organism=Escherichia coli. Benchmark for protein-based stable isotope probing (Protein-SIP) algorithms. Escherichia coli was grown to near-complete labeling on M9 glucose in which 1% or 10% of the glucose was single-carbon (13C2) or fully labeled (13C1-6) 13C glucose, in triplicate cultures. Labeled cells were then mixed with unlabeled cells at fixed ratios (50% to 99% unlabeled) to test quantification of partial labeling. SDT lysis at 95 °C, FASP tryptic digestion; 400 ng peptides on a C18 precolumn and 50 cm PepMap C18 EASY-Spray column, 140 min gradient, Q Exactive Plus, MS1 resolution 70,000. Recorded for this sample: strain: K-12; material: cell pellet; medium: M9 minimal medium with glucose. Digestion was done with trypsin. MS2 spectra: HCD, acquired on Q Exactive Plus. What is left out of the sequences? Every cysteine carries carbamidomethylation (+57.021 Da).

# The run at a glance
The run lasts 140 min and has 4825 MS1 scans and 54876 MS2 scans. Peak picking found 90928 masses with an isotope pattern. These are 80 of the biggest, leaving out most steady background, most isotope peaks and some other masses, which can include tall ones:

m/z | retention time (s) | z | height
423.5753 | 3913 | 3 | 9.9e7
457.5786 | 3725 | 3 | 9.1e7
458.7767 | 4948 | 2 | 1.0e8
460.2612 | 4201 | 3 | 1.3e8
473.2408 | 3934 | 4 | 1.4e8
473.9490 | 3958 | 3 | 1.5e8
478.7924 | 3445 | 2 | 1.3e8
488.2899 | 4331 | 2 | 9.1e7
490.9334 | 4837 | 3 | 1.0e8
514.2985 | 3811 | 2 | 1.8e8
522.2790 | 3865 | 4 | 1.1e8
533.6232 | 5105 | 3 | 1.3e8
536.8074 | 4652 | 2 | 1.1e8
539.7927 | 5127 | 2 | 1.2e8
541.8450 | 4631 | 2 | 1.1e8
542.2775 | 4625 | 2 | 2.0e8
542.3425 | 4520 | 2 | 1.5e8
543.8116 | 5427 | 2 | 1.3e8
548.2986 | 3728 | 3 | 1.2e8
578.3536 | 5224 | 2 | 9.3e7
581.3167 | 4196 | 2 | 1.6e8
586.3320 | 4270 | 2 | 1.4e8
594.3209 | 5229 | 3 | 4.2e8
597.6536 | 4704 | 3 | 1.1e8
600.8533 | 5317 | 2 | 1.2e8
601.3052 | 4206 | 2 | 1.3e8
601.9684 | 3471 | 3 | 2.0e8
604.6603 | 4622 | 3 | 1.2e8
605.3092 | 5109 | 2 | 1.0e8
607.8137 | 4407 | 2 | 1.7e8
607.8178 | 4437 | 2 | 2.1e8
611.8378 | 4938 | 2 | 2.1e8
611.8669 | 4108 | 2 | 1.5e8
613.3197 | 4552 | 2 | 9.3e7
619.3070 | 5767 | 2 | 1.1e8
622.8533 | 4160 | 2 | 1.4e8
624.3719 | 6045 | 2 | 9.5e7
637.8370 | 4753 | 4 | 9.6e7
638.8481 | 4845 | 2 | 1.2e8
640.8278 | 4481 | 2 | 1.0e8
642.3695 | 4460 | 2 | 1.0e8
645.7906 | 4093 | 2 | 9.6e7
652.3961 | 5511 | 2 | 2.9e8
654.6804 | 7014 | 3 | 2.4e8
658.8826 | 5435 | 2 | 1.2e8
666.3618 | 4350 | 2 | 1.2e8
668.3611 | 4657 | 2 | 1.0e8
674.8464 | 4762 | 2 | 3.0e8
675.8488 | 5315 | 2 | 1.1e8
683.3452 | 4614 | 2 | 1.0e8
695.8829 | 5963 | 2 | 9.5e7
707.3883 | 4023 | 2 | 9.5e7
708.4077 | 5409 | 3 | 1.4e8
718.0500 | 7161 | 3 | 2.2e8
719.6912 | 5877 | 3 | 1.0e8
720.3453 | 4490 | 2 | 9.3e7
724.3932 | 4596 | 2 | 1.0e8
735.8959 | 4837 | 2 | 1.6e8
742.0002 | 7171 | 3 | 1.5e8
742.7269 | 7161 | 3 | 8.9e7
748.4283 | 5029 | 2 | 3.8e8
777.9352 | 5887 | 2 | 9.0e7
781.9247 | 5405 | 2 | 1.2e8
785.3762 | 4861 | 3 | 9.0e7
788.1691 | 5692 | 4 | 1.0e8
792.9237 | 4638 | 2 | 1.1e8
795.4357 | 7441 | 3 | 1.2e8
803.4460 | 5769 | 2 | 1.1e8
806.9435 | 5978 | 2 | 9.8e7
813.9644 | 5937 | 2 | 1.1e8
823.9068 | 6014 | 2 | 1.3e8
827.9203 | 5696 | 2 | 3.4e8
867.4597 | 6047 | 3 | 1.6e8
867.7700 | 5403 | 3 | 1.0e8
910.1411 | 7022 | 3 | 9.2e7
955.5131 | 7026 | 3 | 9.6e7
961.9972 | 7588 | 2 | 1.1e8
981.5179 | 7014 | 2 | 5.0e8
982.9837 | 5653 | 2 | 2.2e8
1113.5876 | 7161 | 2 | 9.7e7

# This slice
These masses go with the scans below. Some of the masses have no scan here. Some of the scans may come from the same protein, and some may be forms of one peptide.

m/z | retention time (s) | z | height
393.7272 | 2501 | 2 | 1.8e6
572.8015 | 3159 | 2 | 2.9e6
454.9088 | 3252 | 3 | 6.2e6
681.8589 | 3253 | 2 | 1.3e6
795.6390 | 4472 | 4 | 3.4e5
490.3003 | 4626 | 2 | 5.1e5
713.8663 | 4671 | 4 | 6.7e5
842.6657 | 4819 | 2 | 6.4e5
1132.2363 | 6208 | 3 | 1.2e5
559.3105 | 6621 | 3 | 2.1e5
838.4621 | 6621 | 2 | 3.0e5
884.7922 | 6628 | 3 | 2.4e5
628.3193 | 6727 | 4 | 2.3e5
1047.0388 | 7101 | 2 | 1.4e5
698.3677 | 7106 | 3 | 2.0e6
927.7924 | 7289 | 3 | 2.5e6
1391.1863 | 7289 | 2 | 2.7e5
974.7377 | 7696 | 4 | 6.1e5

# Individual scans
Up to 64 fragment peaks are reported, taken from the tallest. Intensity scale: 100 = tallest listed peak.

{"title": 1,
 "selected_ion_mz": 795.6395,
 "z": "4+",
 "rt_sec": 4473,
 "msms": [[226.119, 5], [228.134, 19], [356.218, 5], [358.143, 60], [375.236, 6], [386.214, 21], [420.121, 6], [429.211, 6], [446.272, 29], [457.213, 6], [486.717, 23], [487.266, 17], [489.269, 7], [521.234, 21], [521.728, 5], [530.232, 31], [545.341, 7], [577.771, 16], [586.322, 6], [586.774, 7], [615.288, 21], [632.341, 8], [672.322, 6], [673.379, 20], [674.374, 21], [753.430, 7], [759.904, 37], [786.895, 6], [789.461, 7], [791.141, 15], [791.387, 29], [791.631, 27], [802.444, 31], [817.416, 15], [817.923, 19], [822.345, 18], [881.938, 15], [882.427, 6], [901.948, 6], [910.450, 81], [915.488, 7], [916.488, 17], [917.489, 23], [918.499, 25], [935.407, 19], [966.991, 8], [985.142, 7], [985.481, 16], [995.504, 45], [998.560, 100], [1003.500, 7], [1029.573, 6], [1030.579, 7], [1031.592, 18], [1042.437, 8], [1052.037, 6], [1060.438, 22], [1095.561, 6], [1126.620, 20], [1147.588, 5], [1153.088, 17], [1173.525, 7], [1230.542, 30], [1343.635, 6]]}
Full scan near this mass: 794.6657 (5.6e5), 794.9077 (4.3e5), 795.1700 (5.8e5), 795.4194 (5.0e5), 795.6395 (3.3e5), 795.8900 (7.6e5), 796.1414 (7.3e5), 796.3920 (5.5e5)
Peptide candidates:
- QVM[Oxidation]VYTHDSIGLGEDGPTHQPVEQVASLR 0.99
From: Transketolase 1 (tktA, P27302)
Fragment matches: [(226.119, "QP internal"), (228.134, "b2"), (358.143, "b3-17"), (375.236, "y3"), (446.272, "y4"), (457.213, "b4-17"), (486.717, "b8-18(2+)"), (530.232, "b9-18(2+)"), (545.341, "y5"), (586.774, "b10-18(2+)"), (615.288, "b11-18(2+)"), (632.341, "y11(2+)"), (672.322, "b12-17(2+)"), (759.904, "y14(2+)"), (791.141, "prec-18(4+)"), (791.387, "prec-17(4+)"), (791.631, "prec-17(4+) iso1"), (802.444, "y7"), (817.416, "y15(2+)"), (817.923, "y15(2+) iso1"), (881.938, "y16(2+)"), (910.450, "y17(2+)"), (966.991, "y18(2+)"), (995.504, "y19(2+)"), (998.560, "y9"), (1052.037, "y20(2+)"), (1060.438, "b9-17"), (1095.561, "y21(2+)"), (1126.620, "y10"), (1173.525, "b10-17"), (1230.542, "b11-17"), (1343.635, "b12-17")]

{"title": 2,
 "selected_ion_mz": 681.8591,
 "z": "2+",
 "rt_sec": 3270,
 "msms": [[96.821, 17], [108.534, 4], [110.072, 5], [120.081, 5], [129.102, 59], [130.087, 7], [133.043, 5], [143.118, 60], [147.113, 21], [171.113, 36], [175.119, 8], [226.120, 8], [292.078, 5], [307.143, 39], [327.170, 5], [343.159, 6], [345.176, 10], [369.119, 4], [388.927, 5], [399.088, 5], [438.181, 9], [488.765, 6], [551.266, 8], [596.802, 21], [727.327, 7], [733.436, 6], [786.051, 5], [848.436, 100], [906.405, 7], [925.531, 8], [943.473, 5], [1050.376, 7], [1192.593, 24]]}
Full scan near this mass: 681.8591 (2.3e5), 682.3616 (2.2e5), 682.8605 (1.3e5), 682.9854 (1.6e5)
Peptide candidates:
- AVTDKPSLLMCK 0.99
From: Transketolase 1 (tktA, P27302)
Fragment matches: [(129.102, "y1-18"), (130.087, "y1-17"), (133.043, "imm. C(cam)"), (143.118, "a2"), (147.113, "y1"), (171.113, "b2"), (292.078, "MC internal"), (307.143, "y2"), (345.176, "TDK internal"), (438.181, "y3"), (488.765, "y8(2+)"), (551.266, "y4"), (596.802, "y10(2+)"), (848.436, "y7"), (925.531, "b9"), (1192.593, "y10")]

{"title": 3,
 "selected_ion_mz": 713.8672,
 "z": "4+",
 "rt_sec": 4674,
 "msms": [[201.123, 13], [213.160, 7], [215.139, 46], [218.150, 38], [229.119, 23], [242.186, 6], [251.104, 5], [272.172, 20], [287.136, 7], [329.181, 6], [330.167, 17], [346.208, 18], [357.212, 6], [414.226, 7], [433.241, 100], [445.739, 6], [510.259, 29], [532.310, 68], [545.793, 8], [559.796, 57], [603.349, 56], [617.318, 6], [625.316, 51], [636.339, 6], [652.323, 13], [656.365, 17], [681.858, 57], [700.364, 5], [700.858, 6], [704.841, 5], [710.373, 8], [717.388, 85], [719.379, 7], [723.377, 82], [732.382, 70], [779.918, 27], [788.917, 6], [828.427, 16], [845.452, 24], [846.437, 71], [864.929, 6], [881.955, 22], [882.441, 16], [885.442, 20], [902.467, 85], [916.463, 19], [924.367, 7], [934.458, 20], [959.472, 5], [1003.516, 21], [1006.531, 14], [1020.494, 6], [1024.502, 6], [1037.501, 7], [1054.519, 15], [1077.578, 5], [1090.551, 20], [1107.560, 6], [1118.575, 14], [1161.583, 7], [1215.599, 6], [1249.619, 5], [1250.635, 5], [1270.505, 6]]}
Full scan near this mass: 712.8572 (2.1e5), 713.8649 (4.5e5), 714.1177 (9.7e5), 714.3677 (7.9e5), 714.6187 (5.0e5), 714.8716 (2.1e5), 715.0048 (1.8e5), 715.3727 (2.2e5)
Peptide candidates:
- KLDVEAPHEVMLTIDASTGQNAVSQAK 0.99
From: Signal recognition particle receptor FtsY (ftsY, P10121)
Fragment matches: [(201.123, "y2-17"), (215.139, "LT internal"), (218.150, "y2"), (229.119, "LD internal"), (242.186, "b2"), (287.136, "TGQ internal"), (329.181, "y3-17"), (330.167, "TID internal"), (346.208, "y3"), (357.212, "b3"), (414.226, "y8-18(2+)"), (433.241, "y4"), (445.739, "b8(2+)"), (510.259, "b9(2+)"), (532.310, "y5"), (559.796, "b10(2+)"), (603.349, "y6"), (617.318, "b17(3+)"), (625.316, "b11(2+)"), (656.365, "b6"), (681.858, "b12(2+)"), (700.364, "y7-17"), (717.388, "y7"), (723.377, "b13-18(2+)"), (732.382, "b13(2+)"), (779.918, "b14-18(2+)"), (788.917, "b14(2+)"), (828.427, "y8-17"), (845.452, "y8"), (846.437, "b15(2+)"), (881.955, "b16(2+)"), (885.442, "y9-17"), (902.467, "y9"), (916.463, "b17-18(2+)"), (1003.516, "y10"), (1090.551, "y11"), (1118.575, "b10"), (1161.583, "y12"), (1249.619, "b11")]

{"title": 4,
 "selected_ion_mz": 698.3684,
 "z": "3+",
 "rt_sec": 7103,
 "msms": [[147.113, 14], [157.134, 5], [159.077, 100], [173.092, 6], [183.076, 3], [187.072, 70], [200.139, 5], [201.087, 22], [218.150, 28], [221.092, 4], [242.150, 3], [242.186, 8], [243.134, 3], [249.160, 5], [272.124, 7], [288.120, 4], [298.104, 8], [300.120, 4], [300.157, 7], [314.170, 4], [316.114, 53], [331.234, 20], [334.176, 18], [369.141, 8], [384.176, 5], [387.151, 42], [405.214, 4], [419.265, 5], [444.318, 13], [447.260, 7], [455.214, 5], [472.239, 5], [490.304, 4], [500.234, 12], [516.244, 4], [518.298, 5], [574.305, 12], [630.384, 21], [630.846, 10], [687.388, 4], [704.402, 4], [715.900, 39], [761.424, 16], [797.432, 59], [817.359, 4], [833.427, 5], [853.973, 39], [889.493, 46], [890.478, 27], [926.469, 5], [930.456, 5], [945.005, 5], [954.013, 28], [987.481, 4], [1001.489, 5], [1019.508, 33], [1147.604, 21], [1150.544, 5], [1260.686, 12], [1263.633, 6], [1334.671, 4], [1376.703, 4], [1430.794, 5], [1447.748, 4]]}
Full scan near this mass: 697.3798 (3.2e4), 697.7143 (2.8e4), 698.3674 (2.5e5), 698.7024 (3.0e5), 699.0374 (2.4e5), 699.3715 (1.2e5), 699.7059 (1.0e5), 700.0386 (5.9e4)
Peptide candidates:
- DAEALYGLLKEEMGEILAK 0.99
From: Signal recognition particle receptor FtsY (ftsY, P10121)
Fragment matches: [(147.113, "y1"), (159.077, "a2"), (173.092, "AE-28 internal"), (183.076, "AE-18 internal"), (187.072, "b2"), (200.139, "y2-18"), (201.087, "AE internal"), (218.150, "y2"), (221.092, "YG internal"), (242.186, "LK internal"), (243.134, "EI internal"), (272.124, "AEA internal"), (288.120, "a3"), (298.104, "b3-18"), (300.157, "GEI internal"), (314.170, "EAL internal"), (316.114, "b3"), (331.234, "y3"), (334.176, "LYG internal"), (369.141, "b4-18"), (387.151, "b4"), (405.214, "ALYG internal"), (444.318, "y4"), (447.260, "LYGL internal"), (472.239, "a5"), (500.234, "b5"), (574.305, "y10(2+)"), (630.384, "y6"), (630.846, "y11(2+)"), (687.388, "y12(2+)"), (715.900, "y13(2+)"), (761.424, "y7"), (797.432, "y14(2+)"), (853.973, "y15(2+)"), (889.493, "y16(2+)"), (945.005, "y17-18(2+)"), (954.013, "y17(2+)"), (1001.489, "y9-18"), (1019.508, "y9"), (1147.604, "y10"), (1260.686, "y11"), (1430.794, "y13")]

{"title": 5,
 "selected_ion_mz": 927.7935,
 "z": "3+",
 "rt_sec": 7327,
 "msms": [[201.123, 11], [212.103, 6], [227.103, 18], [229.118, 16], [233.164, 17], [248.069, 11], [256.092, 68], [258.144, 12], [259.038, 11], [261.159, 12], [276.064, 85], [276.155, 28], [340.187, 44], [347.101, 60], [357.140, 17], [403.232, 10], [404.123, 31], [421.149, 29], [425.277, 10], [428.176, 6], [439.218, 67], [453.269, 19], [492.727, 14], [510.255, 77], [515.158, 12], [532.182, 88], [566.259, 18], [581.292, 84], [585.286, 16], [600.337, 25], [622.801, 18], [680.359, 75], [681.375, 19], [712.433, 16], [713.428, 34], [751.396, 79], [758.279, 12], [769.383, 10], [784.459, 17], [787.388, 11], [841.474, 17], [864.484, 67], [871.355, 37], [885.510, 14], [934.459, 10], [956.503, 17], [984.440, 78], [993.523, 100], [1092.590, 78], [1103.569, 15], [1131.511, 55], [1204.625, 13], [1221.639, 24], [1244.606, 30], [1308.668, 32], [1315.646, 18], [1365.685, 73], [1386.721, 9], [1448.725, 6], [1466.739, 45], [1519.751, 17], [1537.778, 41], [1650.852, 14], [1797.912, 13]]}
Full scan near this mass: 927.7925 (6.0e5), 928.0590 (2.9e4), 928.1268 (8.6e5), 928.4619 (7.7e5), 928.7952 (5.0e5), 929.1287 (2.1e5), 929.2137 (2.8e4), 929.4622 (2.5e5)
Peptide candidates:
- DCAGQPELIFIATGSEVELAVAAYEK 0.99
From: Transketolase 1 (tktA, P27302)
Fragment matches: [(201.123, "EV-28 internal"), (227.103, "PE internal"), (229.118, "EV internal"), (233.164, "IF-28 internal"), (248.069, "a2"), (258.144, "y2-18"), (261.159, "IF internal"), (276.064, "b2"), (276.155, "y2"), (340.187, "PEL internal"), (347.101, "b3"), (404.123, "b4"), (439.218, "y3"), (453.269, "PELI internal"), (510.255, "y4"), (515.158, "b5-17"), (532.182, "b5"), (581.292, "y5"), (600.337, "PELIF internal"), (680.359, "y6"), (751.396, "y7"), (758.279, "b7"), (769.383, "y15(2+)"), (864.484, "y8"), (871.355, "b8"), (984.440, "b9"), (993.523, "y9"), (1092.590, "y10"), (1131.511, "b10"), (1221.639, "y11"), (1244.606, "b11"), (1308.668, "y12"), (1315.646, "b12"), (1365.685, "y13"), (1448.725, "y14-18"), (1466.739, "y14"), (1519.751, "y15-18"), (1537.778, "y15"), (1650.852, "y16"), (1797.912, "y17")]

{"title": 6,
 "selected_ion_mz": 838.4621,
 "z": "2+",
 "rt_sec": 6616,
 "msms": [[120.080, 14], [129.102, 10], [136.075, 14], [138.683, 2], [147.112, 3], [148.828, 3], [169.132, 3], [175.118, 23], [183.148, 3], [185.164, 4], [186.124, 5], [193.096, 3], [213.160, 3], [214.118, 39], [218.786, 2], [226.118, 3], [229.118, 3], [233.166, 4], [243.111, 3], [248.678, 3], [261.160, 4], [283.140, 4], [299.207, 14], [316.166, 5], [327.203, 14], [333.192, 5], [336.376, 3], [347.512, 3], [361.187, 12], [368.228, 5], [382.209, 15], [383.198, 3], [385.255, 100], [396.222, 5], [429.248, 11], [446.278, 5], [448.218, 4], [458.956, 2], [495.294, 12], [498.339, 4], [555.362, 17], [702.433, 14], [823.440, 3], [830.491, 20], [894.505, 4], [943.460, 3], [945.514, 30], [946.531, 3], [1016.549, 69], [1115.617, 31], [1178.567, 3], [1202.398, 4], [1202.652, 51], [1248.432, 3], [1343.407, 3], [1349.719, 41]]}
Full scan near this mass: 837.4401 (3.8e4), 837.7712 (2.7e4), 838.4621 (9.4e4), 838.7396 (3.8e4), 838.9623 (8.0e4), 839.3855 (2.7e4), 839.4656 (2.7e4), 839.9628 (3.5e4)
Peptide candidates:
- GGVIFSVADQFGIPIR 0.99
From: Signal recognition particle receptor FtsY (ftsY, P10121)
Fragment matches: [(120.080, "imm. F"), (175.118, "y1"), (185.164, "VI-28 internal"), (186.124, "a3"), (213.160, "VI internal"), (214.118, "b3"), (233.166, "IF-28 internal"), (261.160, "IF internal"), (299.207, "a4"), (327.203, "b4"), (368.228, "y3-17"), (385.255, "y3"), (498.339, "y4"), (555.362, "y5"), (702.433, "y6"), (830.491, "y7"), (945.514, "y8"), (1016.549, "y9"), (1115.617, "y10"), (1202.652, "y11"), (1349.719, "y12")]

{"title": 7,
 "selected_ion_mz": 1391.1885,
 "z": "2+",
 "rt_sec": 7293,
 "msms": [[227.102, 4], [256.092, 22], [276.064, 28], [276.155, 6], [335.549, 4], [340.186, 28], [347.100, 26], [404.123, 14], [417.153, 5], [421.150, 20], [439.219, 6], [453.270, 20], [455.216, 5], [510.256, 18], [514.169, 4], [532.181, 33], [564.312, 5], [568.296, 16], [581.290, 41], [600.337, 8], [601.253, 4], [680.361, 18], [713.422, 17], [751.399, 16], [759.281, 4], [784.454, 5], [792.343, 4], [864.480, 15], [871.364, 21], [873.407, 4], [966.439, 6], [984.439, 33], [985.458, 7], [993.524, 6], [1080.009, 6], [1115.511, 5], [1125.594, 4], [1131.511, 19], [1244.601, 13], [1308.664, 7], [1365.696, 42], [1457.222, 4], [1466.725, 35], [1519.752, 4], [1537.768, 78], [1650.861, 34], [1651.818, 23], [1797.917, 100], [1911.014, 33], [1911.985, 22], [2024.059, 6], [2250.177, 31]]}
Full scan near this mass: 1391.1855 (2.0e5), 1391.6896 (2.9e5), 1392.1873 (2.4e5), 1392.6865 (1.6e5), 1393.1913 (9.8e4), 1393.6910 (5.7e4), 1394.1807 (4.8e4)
Same neutral mass as scan 5, at another charge. Shared peaks include scan 5's y8, y9, y12, y13, y14, y15, y16 and y17.
Peptide candidates:
- DCAGQPELIFIATGSEVELAVAAYEK 0.99
From: Transketolase 1 (tktA, P27302)
Fragment matches: [(227.102, "PE internal"), (276.064, "b2"), (276.155, "y2"), (340.186, "PEL internal"), (347.100, "b3"), (404.123, "b4"), (417.153, "CAGQ internal"), (439.219, "y3"), (453.270, "PELI internal"), (510.256, "y4"), (514.169, "b5-18"), (532.181, "b5"), (581.290, "y5"), (600.337, "PELIF internal"), (680.361, "y6"), (713.422, "PELIFI internal"), (751.399, "y7"), (864.480, "y8"), (871.364, "b8"), (966.439, "b9-18"), (984.439, "b9"), (993.524, "y9"), (1125.594, "y21(2+)"), (1131.511, "b10"), (1244.601, "b11"), (1308.664, "y12"), (1365.696, "y13"), (1466.725, "y14"), (1519.752, "y15-18"), (1537.768, "y15"), (1650.861, "y16"), (1797.917, "y17"), (1911.014, "y18"), (2024.059, "y19"), (2250.177, "y21")]

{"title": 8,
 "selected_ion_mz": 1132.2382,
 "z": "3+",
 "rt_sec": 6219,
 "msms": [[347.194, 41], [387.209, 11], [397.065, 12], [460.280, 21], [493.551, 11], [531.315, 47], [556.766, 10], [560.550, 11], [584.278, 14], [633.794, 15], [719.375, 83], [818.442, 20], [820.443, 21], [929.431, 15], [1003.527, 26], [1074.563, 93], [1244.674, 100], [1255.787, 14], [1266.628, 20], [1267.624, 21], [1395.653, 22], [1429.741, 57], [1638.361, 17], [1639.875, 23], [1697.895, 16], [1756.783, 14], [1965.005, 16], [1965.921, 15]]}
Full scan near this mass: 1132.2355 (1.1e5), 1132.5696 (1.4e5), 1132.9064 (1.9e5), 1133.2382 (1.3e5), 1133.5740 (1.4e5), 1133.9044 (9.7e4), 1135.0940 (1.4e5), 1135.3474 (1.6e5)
Peptide candidates:
- TPGHPEVGYTAGVETTTGPLGQGIANAVGMAIAEK 0.90
From: Transketolase 1 (tktA, P27302)
Fragment matches: [(347.194, "y3"), (387.209, "MAIA internal"), (460.280, "y4"), (531.315, "y5"), (584.278, "b12(2+)"), (719.375, "y7"), (818.442, "y8"), (820.443, "y17(2+)"), (1003.527, "y10"), (1074.563, "y11"), (1244.674, "y13"), (1266.628, "b13"), (1267.624, "b13 iso1"), (1395.653, "b14"), (1429.741, "y15"), (1639.875, "y17"), (1965.921, "b20")]

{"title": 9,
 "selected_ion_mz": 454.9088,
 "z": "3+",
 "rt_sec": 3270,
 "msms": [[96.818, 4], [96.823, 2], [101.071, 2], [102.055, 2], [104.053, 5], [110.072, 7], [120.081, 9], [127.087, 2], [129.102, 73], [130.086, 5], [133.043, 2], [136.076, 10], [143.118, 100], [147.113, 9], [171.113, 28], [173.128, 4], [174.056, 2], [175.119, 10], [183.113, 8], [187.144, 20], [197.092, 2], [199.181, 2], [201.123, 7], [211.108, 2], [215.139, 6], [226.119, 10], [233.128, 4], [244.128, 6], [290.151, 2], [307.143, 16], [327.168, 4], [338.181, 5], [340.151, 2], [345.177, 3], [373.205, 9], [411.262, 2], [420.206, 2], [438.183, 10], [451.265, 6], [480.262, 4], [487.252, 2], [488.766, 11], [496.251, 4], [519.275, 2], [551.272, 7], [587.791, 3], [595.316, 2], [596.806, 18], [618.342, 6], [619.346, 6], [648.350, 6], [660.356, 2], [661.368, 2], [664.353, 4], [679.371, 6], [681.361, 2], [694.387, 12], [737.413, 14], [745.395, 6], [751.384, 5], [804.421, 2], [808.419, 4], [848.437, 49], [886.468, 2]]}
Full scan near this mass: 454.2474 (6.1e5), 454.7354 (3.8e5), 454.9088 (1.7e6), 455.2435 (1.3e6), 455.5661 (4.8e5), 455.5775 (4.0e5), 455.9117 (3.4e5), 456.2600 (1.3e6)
The same neutral mass as scan 2, at another charge and at about the same time. The peaks in common include scan 2's b2, y1, y2, y3, y4, y7, y8(2+) and y10(2+).
Peptide candidates:
- AVTDKPSLLMCK 0.99
From: Transketolase 1 (tktA, P27302)
Fragment matches: [(104.053, "imm. M"), (129.102, "y1-18"), (130.086, "y1-17"), (133.043, "imm. C(cam)"), (143.118, "a2"), (147.113, "y1"), (171.113, "b2"), (173.128, "VT-28 internal"), (183.113, "VT-18 internal"), (201.123, "VT internal"), (244.128, "DK internal"), (307.143, "y2"), (327.168, "TDK-18 internal"), (345.177, "TDK internal"), (411.262, "PSLL internal"), (438.183, "y3"), (488.766, "y8(2+)"), (551.272, "y4"), (596.806, "y10(2+)"), (664.353, "y5"), (681.361, "b7-18"), (751.384, "y6"), (848.437, "y7")]

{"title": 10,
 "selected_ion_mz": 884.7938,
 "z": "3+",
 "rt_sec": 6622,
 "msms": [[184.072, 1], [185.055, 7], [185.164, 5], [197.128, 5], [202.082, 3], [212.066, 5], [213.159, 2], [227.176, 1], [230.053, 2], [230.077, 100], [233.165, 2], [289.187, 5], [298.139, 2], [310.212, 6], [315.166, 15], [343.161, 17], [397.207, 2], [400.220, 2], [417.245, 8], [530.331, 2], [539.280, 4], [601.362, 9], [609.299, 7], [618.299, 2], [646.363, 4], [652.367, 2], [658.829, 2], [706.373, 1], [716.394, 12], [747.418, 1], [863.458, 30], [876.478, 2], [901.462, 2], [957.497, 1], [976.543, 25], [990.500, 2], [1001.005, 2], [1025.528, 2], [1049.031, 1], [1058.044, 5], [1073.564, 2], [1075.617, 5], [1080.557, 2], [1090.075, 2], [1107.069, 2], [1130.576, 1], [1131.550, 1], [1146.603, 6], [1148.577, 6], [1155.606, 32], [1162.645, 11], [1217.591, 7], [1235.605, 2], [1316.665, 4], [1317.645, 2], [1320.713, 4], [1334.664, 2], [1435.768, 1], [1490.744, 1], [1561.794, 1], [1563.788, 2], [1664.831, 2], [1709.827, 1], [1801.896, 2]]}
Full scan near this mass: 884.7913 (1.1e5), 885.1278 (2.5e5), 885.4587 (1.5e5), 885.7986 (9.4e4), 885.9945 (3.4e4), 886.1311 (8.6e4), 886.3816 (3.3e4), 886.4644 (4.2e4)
Peptide candidates:
- NN[Deamidated]IPVIAQHTGADSASVIFDAIQAAK 0.65
- N[Deamidated]NIPVIAQHTGADSASVIFDAIQAAK 0.35
Same sequence; the site is what is uncertain.
From: Signal recognition particle receptor FtsY (ftsY, P10121)
Fragment matches for the leading candidate: [(185.164, "VI-28 internal"), (197.128, "PV internal"), (202.082, "a2"), (212.066, "b2-18"), (213.159, "VI internal"), (230.077, "b2"), (289.187, "y3"), (310.212, "IPV internal"), (315.166, "a3"), (343.161, "b3"), (400.220, "y4-17"), (417.245, "y4"), (530.331, "y5"), (539.280, "b5"), (601.362, "y6"), (646.363, "PVIAQH internal"), (652.367, "b6"), (706.373, "b7-17"), (716.394, "y7"), (863.458, "y8"), (901.462, "y18(2+)"), (976.543, "y9"), (1001.005, "y20(2+)"), (1049.031, "y21-17(2+)"), (1075.617, "y10"), (1107.069, "y22(2+)"), (1146.603, "b11"), (1155.606, "y23(2+)"), (1162.645, "y11"), (1320.713, "y13"), (1490.744, "b15"), (1563.788, "y16"), (1664.831, "y17"), (1801.896, "y18")]

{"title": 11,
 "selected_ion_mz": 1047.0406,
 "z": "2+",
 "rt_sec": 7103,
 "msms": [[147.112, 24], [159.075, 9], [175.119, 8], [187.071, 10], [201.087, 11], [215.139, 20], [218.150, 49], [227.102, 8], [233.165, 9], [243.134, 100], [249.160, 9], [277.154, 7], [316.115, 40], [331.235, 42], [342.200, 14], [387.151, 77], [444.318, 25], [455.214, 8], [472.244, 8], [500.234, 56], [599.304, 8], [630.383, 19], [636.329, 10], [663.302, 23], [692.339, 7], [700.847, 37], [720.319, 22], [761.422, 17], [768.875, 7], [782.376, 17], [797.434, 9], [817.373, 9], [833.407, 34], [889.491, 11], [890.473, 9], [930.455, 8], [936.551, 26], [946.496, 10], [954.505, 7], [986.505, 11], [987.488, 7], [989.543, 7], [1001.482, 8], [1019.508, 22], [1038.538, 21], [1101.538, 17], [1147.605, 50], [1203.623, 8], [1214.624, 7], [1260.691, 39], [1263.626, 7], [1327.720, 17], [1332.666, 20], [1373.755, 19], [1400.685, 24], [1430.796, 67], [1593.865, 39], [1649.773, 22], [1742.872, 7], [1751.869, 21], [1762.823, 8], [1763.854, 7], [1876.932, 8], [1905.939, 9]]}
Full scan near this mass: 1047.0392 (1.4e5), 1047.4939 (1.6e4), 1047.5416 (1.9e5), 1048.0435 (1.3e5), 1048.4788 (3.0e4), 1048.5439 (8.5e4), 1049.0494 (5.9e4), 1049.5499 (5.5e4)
The same neutral mass as scan 4, in a different charge state and at about the same time. The peaks in common include scan 4's y6, y7, y9, y10, y11, y13, y14(2+) and y16(2+).
Peptide candidates:
- DAEALYGLLKEEMGEILAK 0.99
From: Signal recognition particle receptor FtsY (ftsY, P10121)
Fragment matches: [(147.112, "y1"), (159.075, "a2"), (187.071, "b2"), (201.087, "AE internal"), (215.139, "EI-28 internal"), (218.150, "y2"), (243.134, "EI internal"), (249.160, "LY-28 internal"), (277.154, "LY internal"), (316.115, "b3"), (331.235, "y3"), (387.151, "b4"), (444.318, "y4"), (472.244, "a5"), (500.234, "b5"), (630.383, "y6"), (663.302, "b6"), (720.319, "b7"), (761.422, "y7"), (797.434, "y14(2+)"), (833.407, "b8"), (889.491, "y16(2+)"), (890.473, "y8"), (946.496, "b9"), (989.543, "y18(2+)"), (1019.508, "y9"), (1038.538, "prec-17(2+)"), (1147.605, "y10"), (1203.623, "b11"), (1260.691, "y11"), (1332.666, "b12"), (1373.755, "y12"), (1430.796, "y13"), (1593.865, "y14"), (1649.773, "b15")]

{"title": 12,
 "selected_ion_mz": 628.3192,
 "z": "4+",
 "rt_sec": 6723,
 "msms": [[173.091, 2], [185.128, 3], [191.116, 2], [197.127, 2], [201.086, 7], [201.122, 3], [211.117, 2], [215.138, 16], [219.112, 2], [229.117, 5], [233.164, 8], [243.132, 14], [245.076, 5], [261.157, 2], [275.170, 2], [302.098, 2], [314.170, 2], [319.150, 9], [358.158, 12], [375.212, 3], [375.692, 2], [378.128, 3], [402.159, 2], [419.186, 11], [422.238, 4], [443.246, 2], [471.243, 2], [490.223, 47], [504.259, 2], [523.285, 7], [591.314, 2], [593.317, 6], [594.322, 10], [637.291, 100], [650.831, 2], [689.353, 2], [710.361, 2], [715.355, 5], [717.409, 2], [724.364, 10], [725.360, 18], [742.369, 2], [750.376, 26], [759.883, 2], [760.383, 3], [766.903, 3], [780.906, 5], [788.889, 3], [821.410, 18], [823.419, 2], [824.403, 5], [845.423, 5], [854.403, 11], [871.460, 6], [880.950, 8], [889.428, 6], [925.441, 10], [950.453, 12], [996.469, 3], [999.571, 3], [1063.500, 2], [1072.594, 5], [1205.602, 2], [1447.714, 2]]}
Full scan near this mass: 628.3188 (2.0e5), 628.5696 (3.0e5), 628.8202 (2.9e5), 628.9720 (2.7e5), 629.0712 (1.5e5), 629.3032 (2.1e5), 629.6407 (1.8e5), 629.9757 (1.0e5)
Peptide candidates:
- IEDLRPFKADDFIEALFARED 0.99
From: Signal recognition particle receptor FtsY (ftsY, P10121)
Fragment matches: [(173.091, "EA-28 internal"), (185.128, "AL internal"), (191.116, "FA-28 internal"), (201.086, "EA internal"), (215.138, "a2"), (219.112, "FA internal"), (233.164, "FI-28 internal"), (243.132, "b2"), (245.076, "y2-18"), (261.157, "FI internal"), (302.098, "ADD internal"), (314.170, "IEA internal"), (319.150, "y5(2+)"), (358.158, "b3"), (375.212, "FAR internal"), (375.692, "y6(2+)"), (378.128, "DDF internal"), (402.159, "y3-17"), (419.186, "y3"), (443.246, "a4"), (471.243, "b4"), (490.223, "y4"), (593.317, "b10(2+)"), (637.291, "y5"), (650.831, "b11(2+)"), (715.355, "b12-18(2+)"), (724.364, "b12(2+)"), (750.376, "y6"), (780.906, "b13(2+)"), (821.410, "y7"), (845.423, "b14(2+)"), (871.460, "b7"), (880.950, "b15(2+)"), (950.453, "y8"), (999.571, "b8"), (1447.714, "b12")]
Probably mixed in: IDEIAFAEAAEMATFGAK, charge 3, m/z 628.97; its peaks: b2 229.117, y3 275.170, y4 422.238, y5 523.285, y6 594.322, y7 725.360, b7 760.383, y8 854.403, b8 889.428, y9 925.441

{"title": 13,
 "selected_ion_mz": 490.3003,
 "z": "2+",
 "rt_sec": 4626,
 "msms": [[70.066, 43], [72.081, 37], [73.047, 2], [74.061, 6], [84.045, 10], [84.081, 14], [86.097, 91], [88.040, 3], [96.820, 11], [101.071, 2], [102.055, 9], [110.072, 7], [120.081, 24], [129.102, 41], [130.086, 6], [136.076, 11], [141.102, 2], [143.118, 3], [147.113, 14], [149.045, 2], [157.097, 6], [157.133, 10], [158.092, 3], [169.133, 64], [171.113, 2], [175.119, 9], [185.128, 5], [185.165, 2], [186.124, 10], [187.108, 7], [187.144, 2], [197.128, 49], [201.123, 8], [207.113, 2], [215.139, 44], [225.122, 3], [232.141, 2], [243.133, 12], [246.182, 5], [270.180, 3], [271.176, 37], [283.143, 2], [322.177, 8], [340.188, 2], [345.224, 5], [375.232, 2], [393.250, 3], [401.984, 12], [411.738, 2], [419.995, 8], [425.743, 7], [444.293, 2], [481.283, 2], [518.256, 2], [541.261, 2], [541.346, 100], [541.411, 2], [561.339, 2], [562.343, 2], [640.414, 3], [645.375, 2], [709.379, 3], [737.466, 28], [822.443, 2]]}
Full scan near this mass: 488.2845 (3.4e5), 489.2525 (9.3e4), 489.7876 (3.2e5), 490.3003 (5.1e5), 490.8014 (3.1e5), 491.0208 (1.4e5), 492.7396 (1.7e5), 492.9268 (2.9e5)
Peptide candidates:
- ELPVPVIGR 0.99
From: L-seryl-tRNA(Sec) selenium transferase (selA, P0A822)
Fragment matches: [(70.066, "imm. P"), (72.081, "imm. V"), (84.045, "imm. E-18"), (86.097, "imm. L/I"), (102.055, "a1"), (143.118, "IG-28 internal"), (158.092, "y1-17"), (169.133, "PV-28 internal"), (171.113, "IG internal"), (175.119, "y1"), (197.128, "PV internal"), (215.139, "a2"), (225.122, "b2-18"), (232.141, "y2"), (243.133, "b2"), (270.180, "VIG internal"), (271.176, "y5(2+)"), (322.177, "b3-18"), (340.188, "b3"), (345.224, "y3"), (393.250, "PVPV internal"), (444.293, "y4"), (541.346, "y5"), (640.414, "y6"), (737.466, "y7")]

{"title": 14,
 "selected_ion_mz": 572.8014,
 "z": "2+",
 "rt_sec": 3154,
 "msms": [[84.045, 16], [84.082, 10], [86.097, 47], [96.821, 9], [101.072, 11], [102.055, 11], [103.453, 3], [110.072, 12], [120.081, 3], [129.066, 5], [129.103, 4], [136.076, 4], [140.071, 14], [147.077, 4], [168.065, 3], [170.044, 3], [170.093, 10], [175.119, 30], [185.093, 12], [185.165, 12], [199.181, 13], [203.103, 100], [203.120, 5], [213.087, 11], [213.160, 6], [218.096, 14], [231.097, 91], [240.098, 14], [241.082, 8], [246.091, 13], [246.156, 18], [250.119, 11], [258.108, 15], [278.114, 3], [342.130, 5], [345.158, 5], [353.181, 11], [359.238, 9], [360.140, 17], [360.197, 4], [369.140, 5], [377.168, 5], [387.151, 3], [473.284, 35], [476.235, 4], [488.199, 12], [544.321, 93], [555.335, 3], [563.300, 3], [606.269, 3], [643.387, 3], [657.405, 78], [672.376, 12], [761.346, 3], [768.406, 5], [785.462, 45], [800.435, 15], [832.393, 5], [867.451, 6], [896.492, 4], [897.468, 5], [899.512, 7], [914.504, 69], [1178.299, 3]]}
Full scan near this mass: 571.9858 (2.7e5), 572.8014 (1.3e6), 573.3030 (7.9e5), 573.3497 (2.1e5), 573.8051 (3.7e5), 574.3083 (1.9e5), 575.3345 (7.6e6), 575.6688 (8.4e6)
Peptide candidates:
- TEEQLANIAR 0.99
From: Transketolase 1 (tktA, P27302)
Fragment matches: [(84.045, "imm. E-18"), (86.097, "imm. L/I"), (101.072, "imm. Q"), (102.055, "imm. E"), (175.119, "y1"), (203.103, "a2"), (213.087, "b2-18"), (231.097, "b2"), (240.098, "EQ-18 internal"), (246.156, "y2"), (258.108, "EQ internal"), (342.130, "b3-18"), (359.238, "y3"), (360.140, "b3"), (369.140, "EEQ-18 internal"), (387.151, "EEQ internal"), (473.284, "y4"), (488.199, "b4"), (544.321, "y5"), (657.405, "y6"), (785.462, "y7"), (896.492, "y8-18"), (914.504, "y8")]

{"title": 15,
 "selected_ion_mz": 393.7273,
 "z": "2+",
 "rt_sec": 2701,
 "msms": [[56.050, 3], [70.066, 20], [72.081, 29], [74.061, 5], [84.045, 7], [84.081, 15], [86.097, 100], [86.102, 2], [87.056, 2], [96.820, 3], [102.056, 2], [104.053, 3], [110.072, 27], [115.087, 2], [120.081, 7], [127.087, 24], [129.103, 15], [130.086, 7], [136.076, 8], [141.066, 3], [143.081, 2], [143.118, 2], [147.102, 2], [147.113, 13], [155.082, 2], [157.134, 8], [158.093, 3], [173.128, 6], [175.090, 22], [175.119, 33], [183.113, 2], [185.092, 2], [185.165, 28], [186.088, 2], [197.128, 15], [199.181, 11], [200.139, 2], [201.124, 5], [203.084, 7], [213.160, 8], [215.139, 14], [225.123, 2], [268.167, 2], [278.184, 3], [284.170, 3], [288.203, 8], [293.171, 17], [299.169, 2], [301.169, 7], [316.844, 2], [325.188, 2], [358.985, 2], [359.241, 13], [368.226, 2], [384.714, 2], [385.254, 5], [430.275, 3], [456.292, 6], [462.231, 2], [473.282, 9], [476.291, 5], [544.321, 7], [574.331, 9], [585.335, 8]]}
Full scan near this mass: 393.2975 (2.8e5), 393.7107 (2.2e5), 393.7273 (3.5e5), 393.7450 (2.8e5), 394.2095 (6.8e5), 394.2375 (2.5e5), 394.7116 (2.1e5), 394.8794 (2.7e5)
Peptide candidates:
- ELANAIR 0.98
From: Transketolase 1 (tktA, P27302)
Fragment matches: [(84.045, "imm. E-18"), (86.097, "imm. L/I"), (87.056, "imm. N"), (102.056, "a1"), (158.093, "y1-17"), (175.119, "y1"), (215.139, "a2"), (225.123, "b2-18"), (288.203, "y2"), (299.169, "LAN internal"), (359.241, "y3"), (473.282, "y4"), (544.321, "y5")]

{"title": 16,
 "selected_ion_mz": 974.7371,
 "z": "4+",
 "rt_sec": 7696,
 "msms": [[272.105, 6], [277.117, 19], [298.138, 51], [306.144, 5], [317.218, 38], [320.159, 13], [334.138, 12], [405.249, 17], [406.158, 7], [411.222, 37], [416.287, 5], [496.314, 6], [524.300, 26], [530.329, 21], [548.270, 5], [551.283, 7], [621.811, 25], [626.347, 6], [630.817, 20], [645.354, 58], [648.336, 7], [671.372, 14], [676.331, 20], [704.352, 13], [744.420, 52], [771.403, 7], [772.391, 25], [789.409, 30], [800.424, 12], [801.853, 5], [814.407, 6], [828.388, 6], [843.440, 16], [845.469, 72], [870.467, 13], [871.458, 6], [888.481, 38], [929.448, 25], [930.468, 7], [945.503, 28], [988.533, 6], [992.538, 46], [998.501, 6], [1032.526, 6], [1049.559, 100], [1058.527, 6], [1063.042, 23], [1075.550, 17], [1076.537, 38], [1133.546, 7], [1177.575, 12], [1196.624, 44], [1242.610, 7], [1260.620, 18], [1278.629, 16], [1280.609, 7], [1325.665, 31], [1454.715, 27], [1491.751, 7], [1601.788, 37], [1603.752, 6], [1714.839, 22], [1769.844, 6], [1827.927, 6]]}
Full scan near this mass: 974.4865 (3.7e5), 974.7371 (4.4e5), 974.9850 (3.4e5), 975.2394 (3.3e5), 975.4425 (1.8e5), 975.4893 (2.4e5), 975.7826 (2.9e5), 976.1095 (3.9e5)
Peptide candidates:
- YVGLN[Deamidated]GAIVGMTTFGESAPAELLFEEFGFTVDNVVAK isolated at M+2 0.90
From: Transketolase 1 (tktA, P27302)
Fragment matches: [(277.117, "FE internal"), (298.138, "PAE internal"), (306.144, "TFG internal"), (317.218, "y3"), (320.159, "b3"), (334.138, "FGE internal"), (406.158, "FEE internal"), (411.222, "PAEL internal"), (416.287, "y4"), (530.329, "y5"), (548.270, "b5"), (645.354, "y6"), (648.336, "a7"), (671.372, "PAELLF internal"), (676.331, "b7"), (744.420, "y7"), (771.403, "b8-18"), (772.391, "b8-17"), (789.409, "b8"), (845.469, "y8"), (870.467, "b9-18"), (871.458, "b9-17"), (888.481, "b9"), (945.503, "b10"), (992.538, "y9"), (1032.526, "y10-17"), (1049.559, "y10"), (1058.527, "b11-18"), (1063.042, "y19(2+)"), (1076.537, "b11"), (1133.546, "y21-17(2+)"), (1177.575, "b12"), (1196.624, "y11"), (1260.620, "b13-18"), (1278.629, "b13"), (1325.665, "y12"), (1454.715, "y13"), (1601.788, "y14"), (1714.839, "y15"), (1769.844, "b18"), (1827.927, "y16")]

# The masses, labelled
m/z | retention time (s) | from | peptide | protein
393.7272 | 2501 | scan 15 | ELANAIR | tktA
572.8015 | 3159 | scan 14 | TEEQLANIAR | tktA
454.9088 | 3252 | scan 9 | AVTDKPSLLMCK | tktA
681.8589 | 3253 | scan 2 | AVTDKPSLLMCK | tktA
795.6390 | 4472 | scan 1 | QVM[Oxidation]VYTHDSIGLGEDGPTHQPVEQVASLR | tktA
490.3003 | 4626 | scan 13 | ELPVPVIGR | selA
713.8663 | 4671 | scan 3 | KLDVEAPHEVMLTIDASTGQNAVSQAK | ftsY
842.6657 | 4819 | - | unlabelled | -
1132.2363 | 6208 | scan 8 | TPGHPEVGYTAGVETTTGPLGQGIANAVGMAIAEK | tktA
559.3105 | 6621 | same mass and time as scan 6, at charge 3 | GGVIFSVADQFGIPIR | ftsY
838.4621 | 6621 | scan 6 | GGVIFSVADQFGIPIR | ftsY
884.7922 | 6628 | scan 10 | NN[Deamidated]IPVIAQHTGADSASVIFDAIQAAK (site uncertain) | ftsY
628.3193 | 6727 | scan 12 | IEDLRPFKADDFIEALFARED | ftsY
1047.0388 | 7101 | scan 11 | DAEALYGLLKEEMGEILAK | ftsY
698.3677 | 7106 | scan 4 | DAEALYGLLKEEMGEILAK | ftsY
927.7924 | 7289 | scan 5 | DCAGQPELIFIATGSEVELAVAAYEK | tktA
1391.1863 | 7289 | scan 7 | DCAGQPELIFIATGSEVELAVAAYEK | tktA
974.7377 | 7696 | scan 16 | YVGLN[Deamidated]GAIVGMTTFGESAPAELLFEEFGFTVDNVVAK isolated at M+2 | tktA

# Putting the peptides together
- Scans 1, 2, 5, 7, 8, 9, 14, 15 and 16: 7 peptides of Transketolase 1 (tktA, P27302). These scans cover residues 6-12, 97-131, 233-244, 455-483, 529-538, 545-570 and 622-658 of its 663 residues.
- Scans 3, 4, 6, 10, 11 and 12: 5 peptides of Signal recognition particle receptor FtsY (ftsY, P10121). These scans cover residues 263-281, 347-372, 406-432, 454-469 and 477-497 of its 497 residues.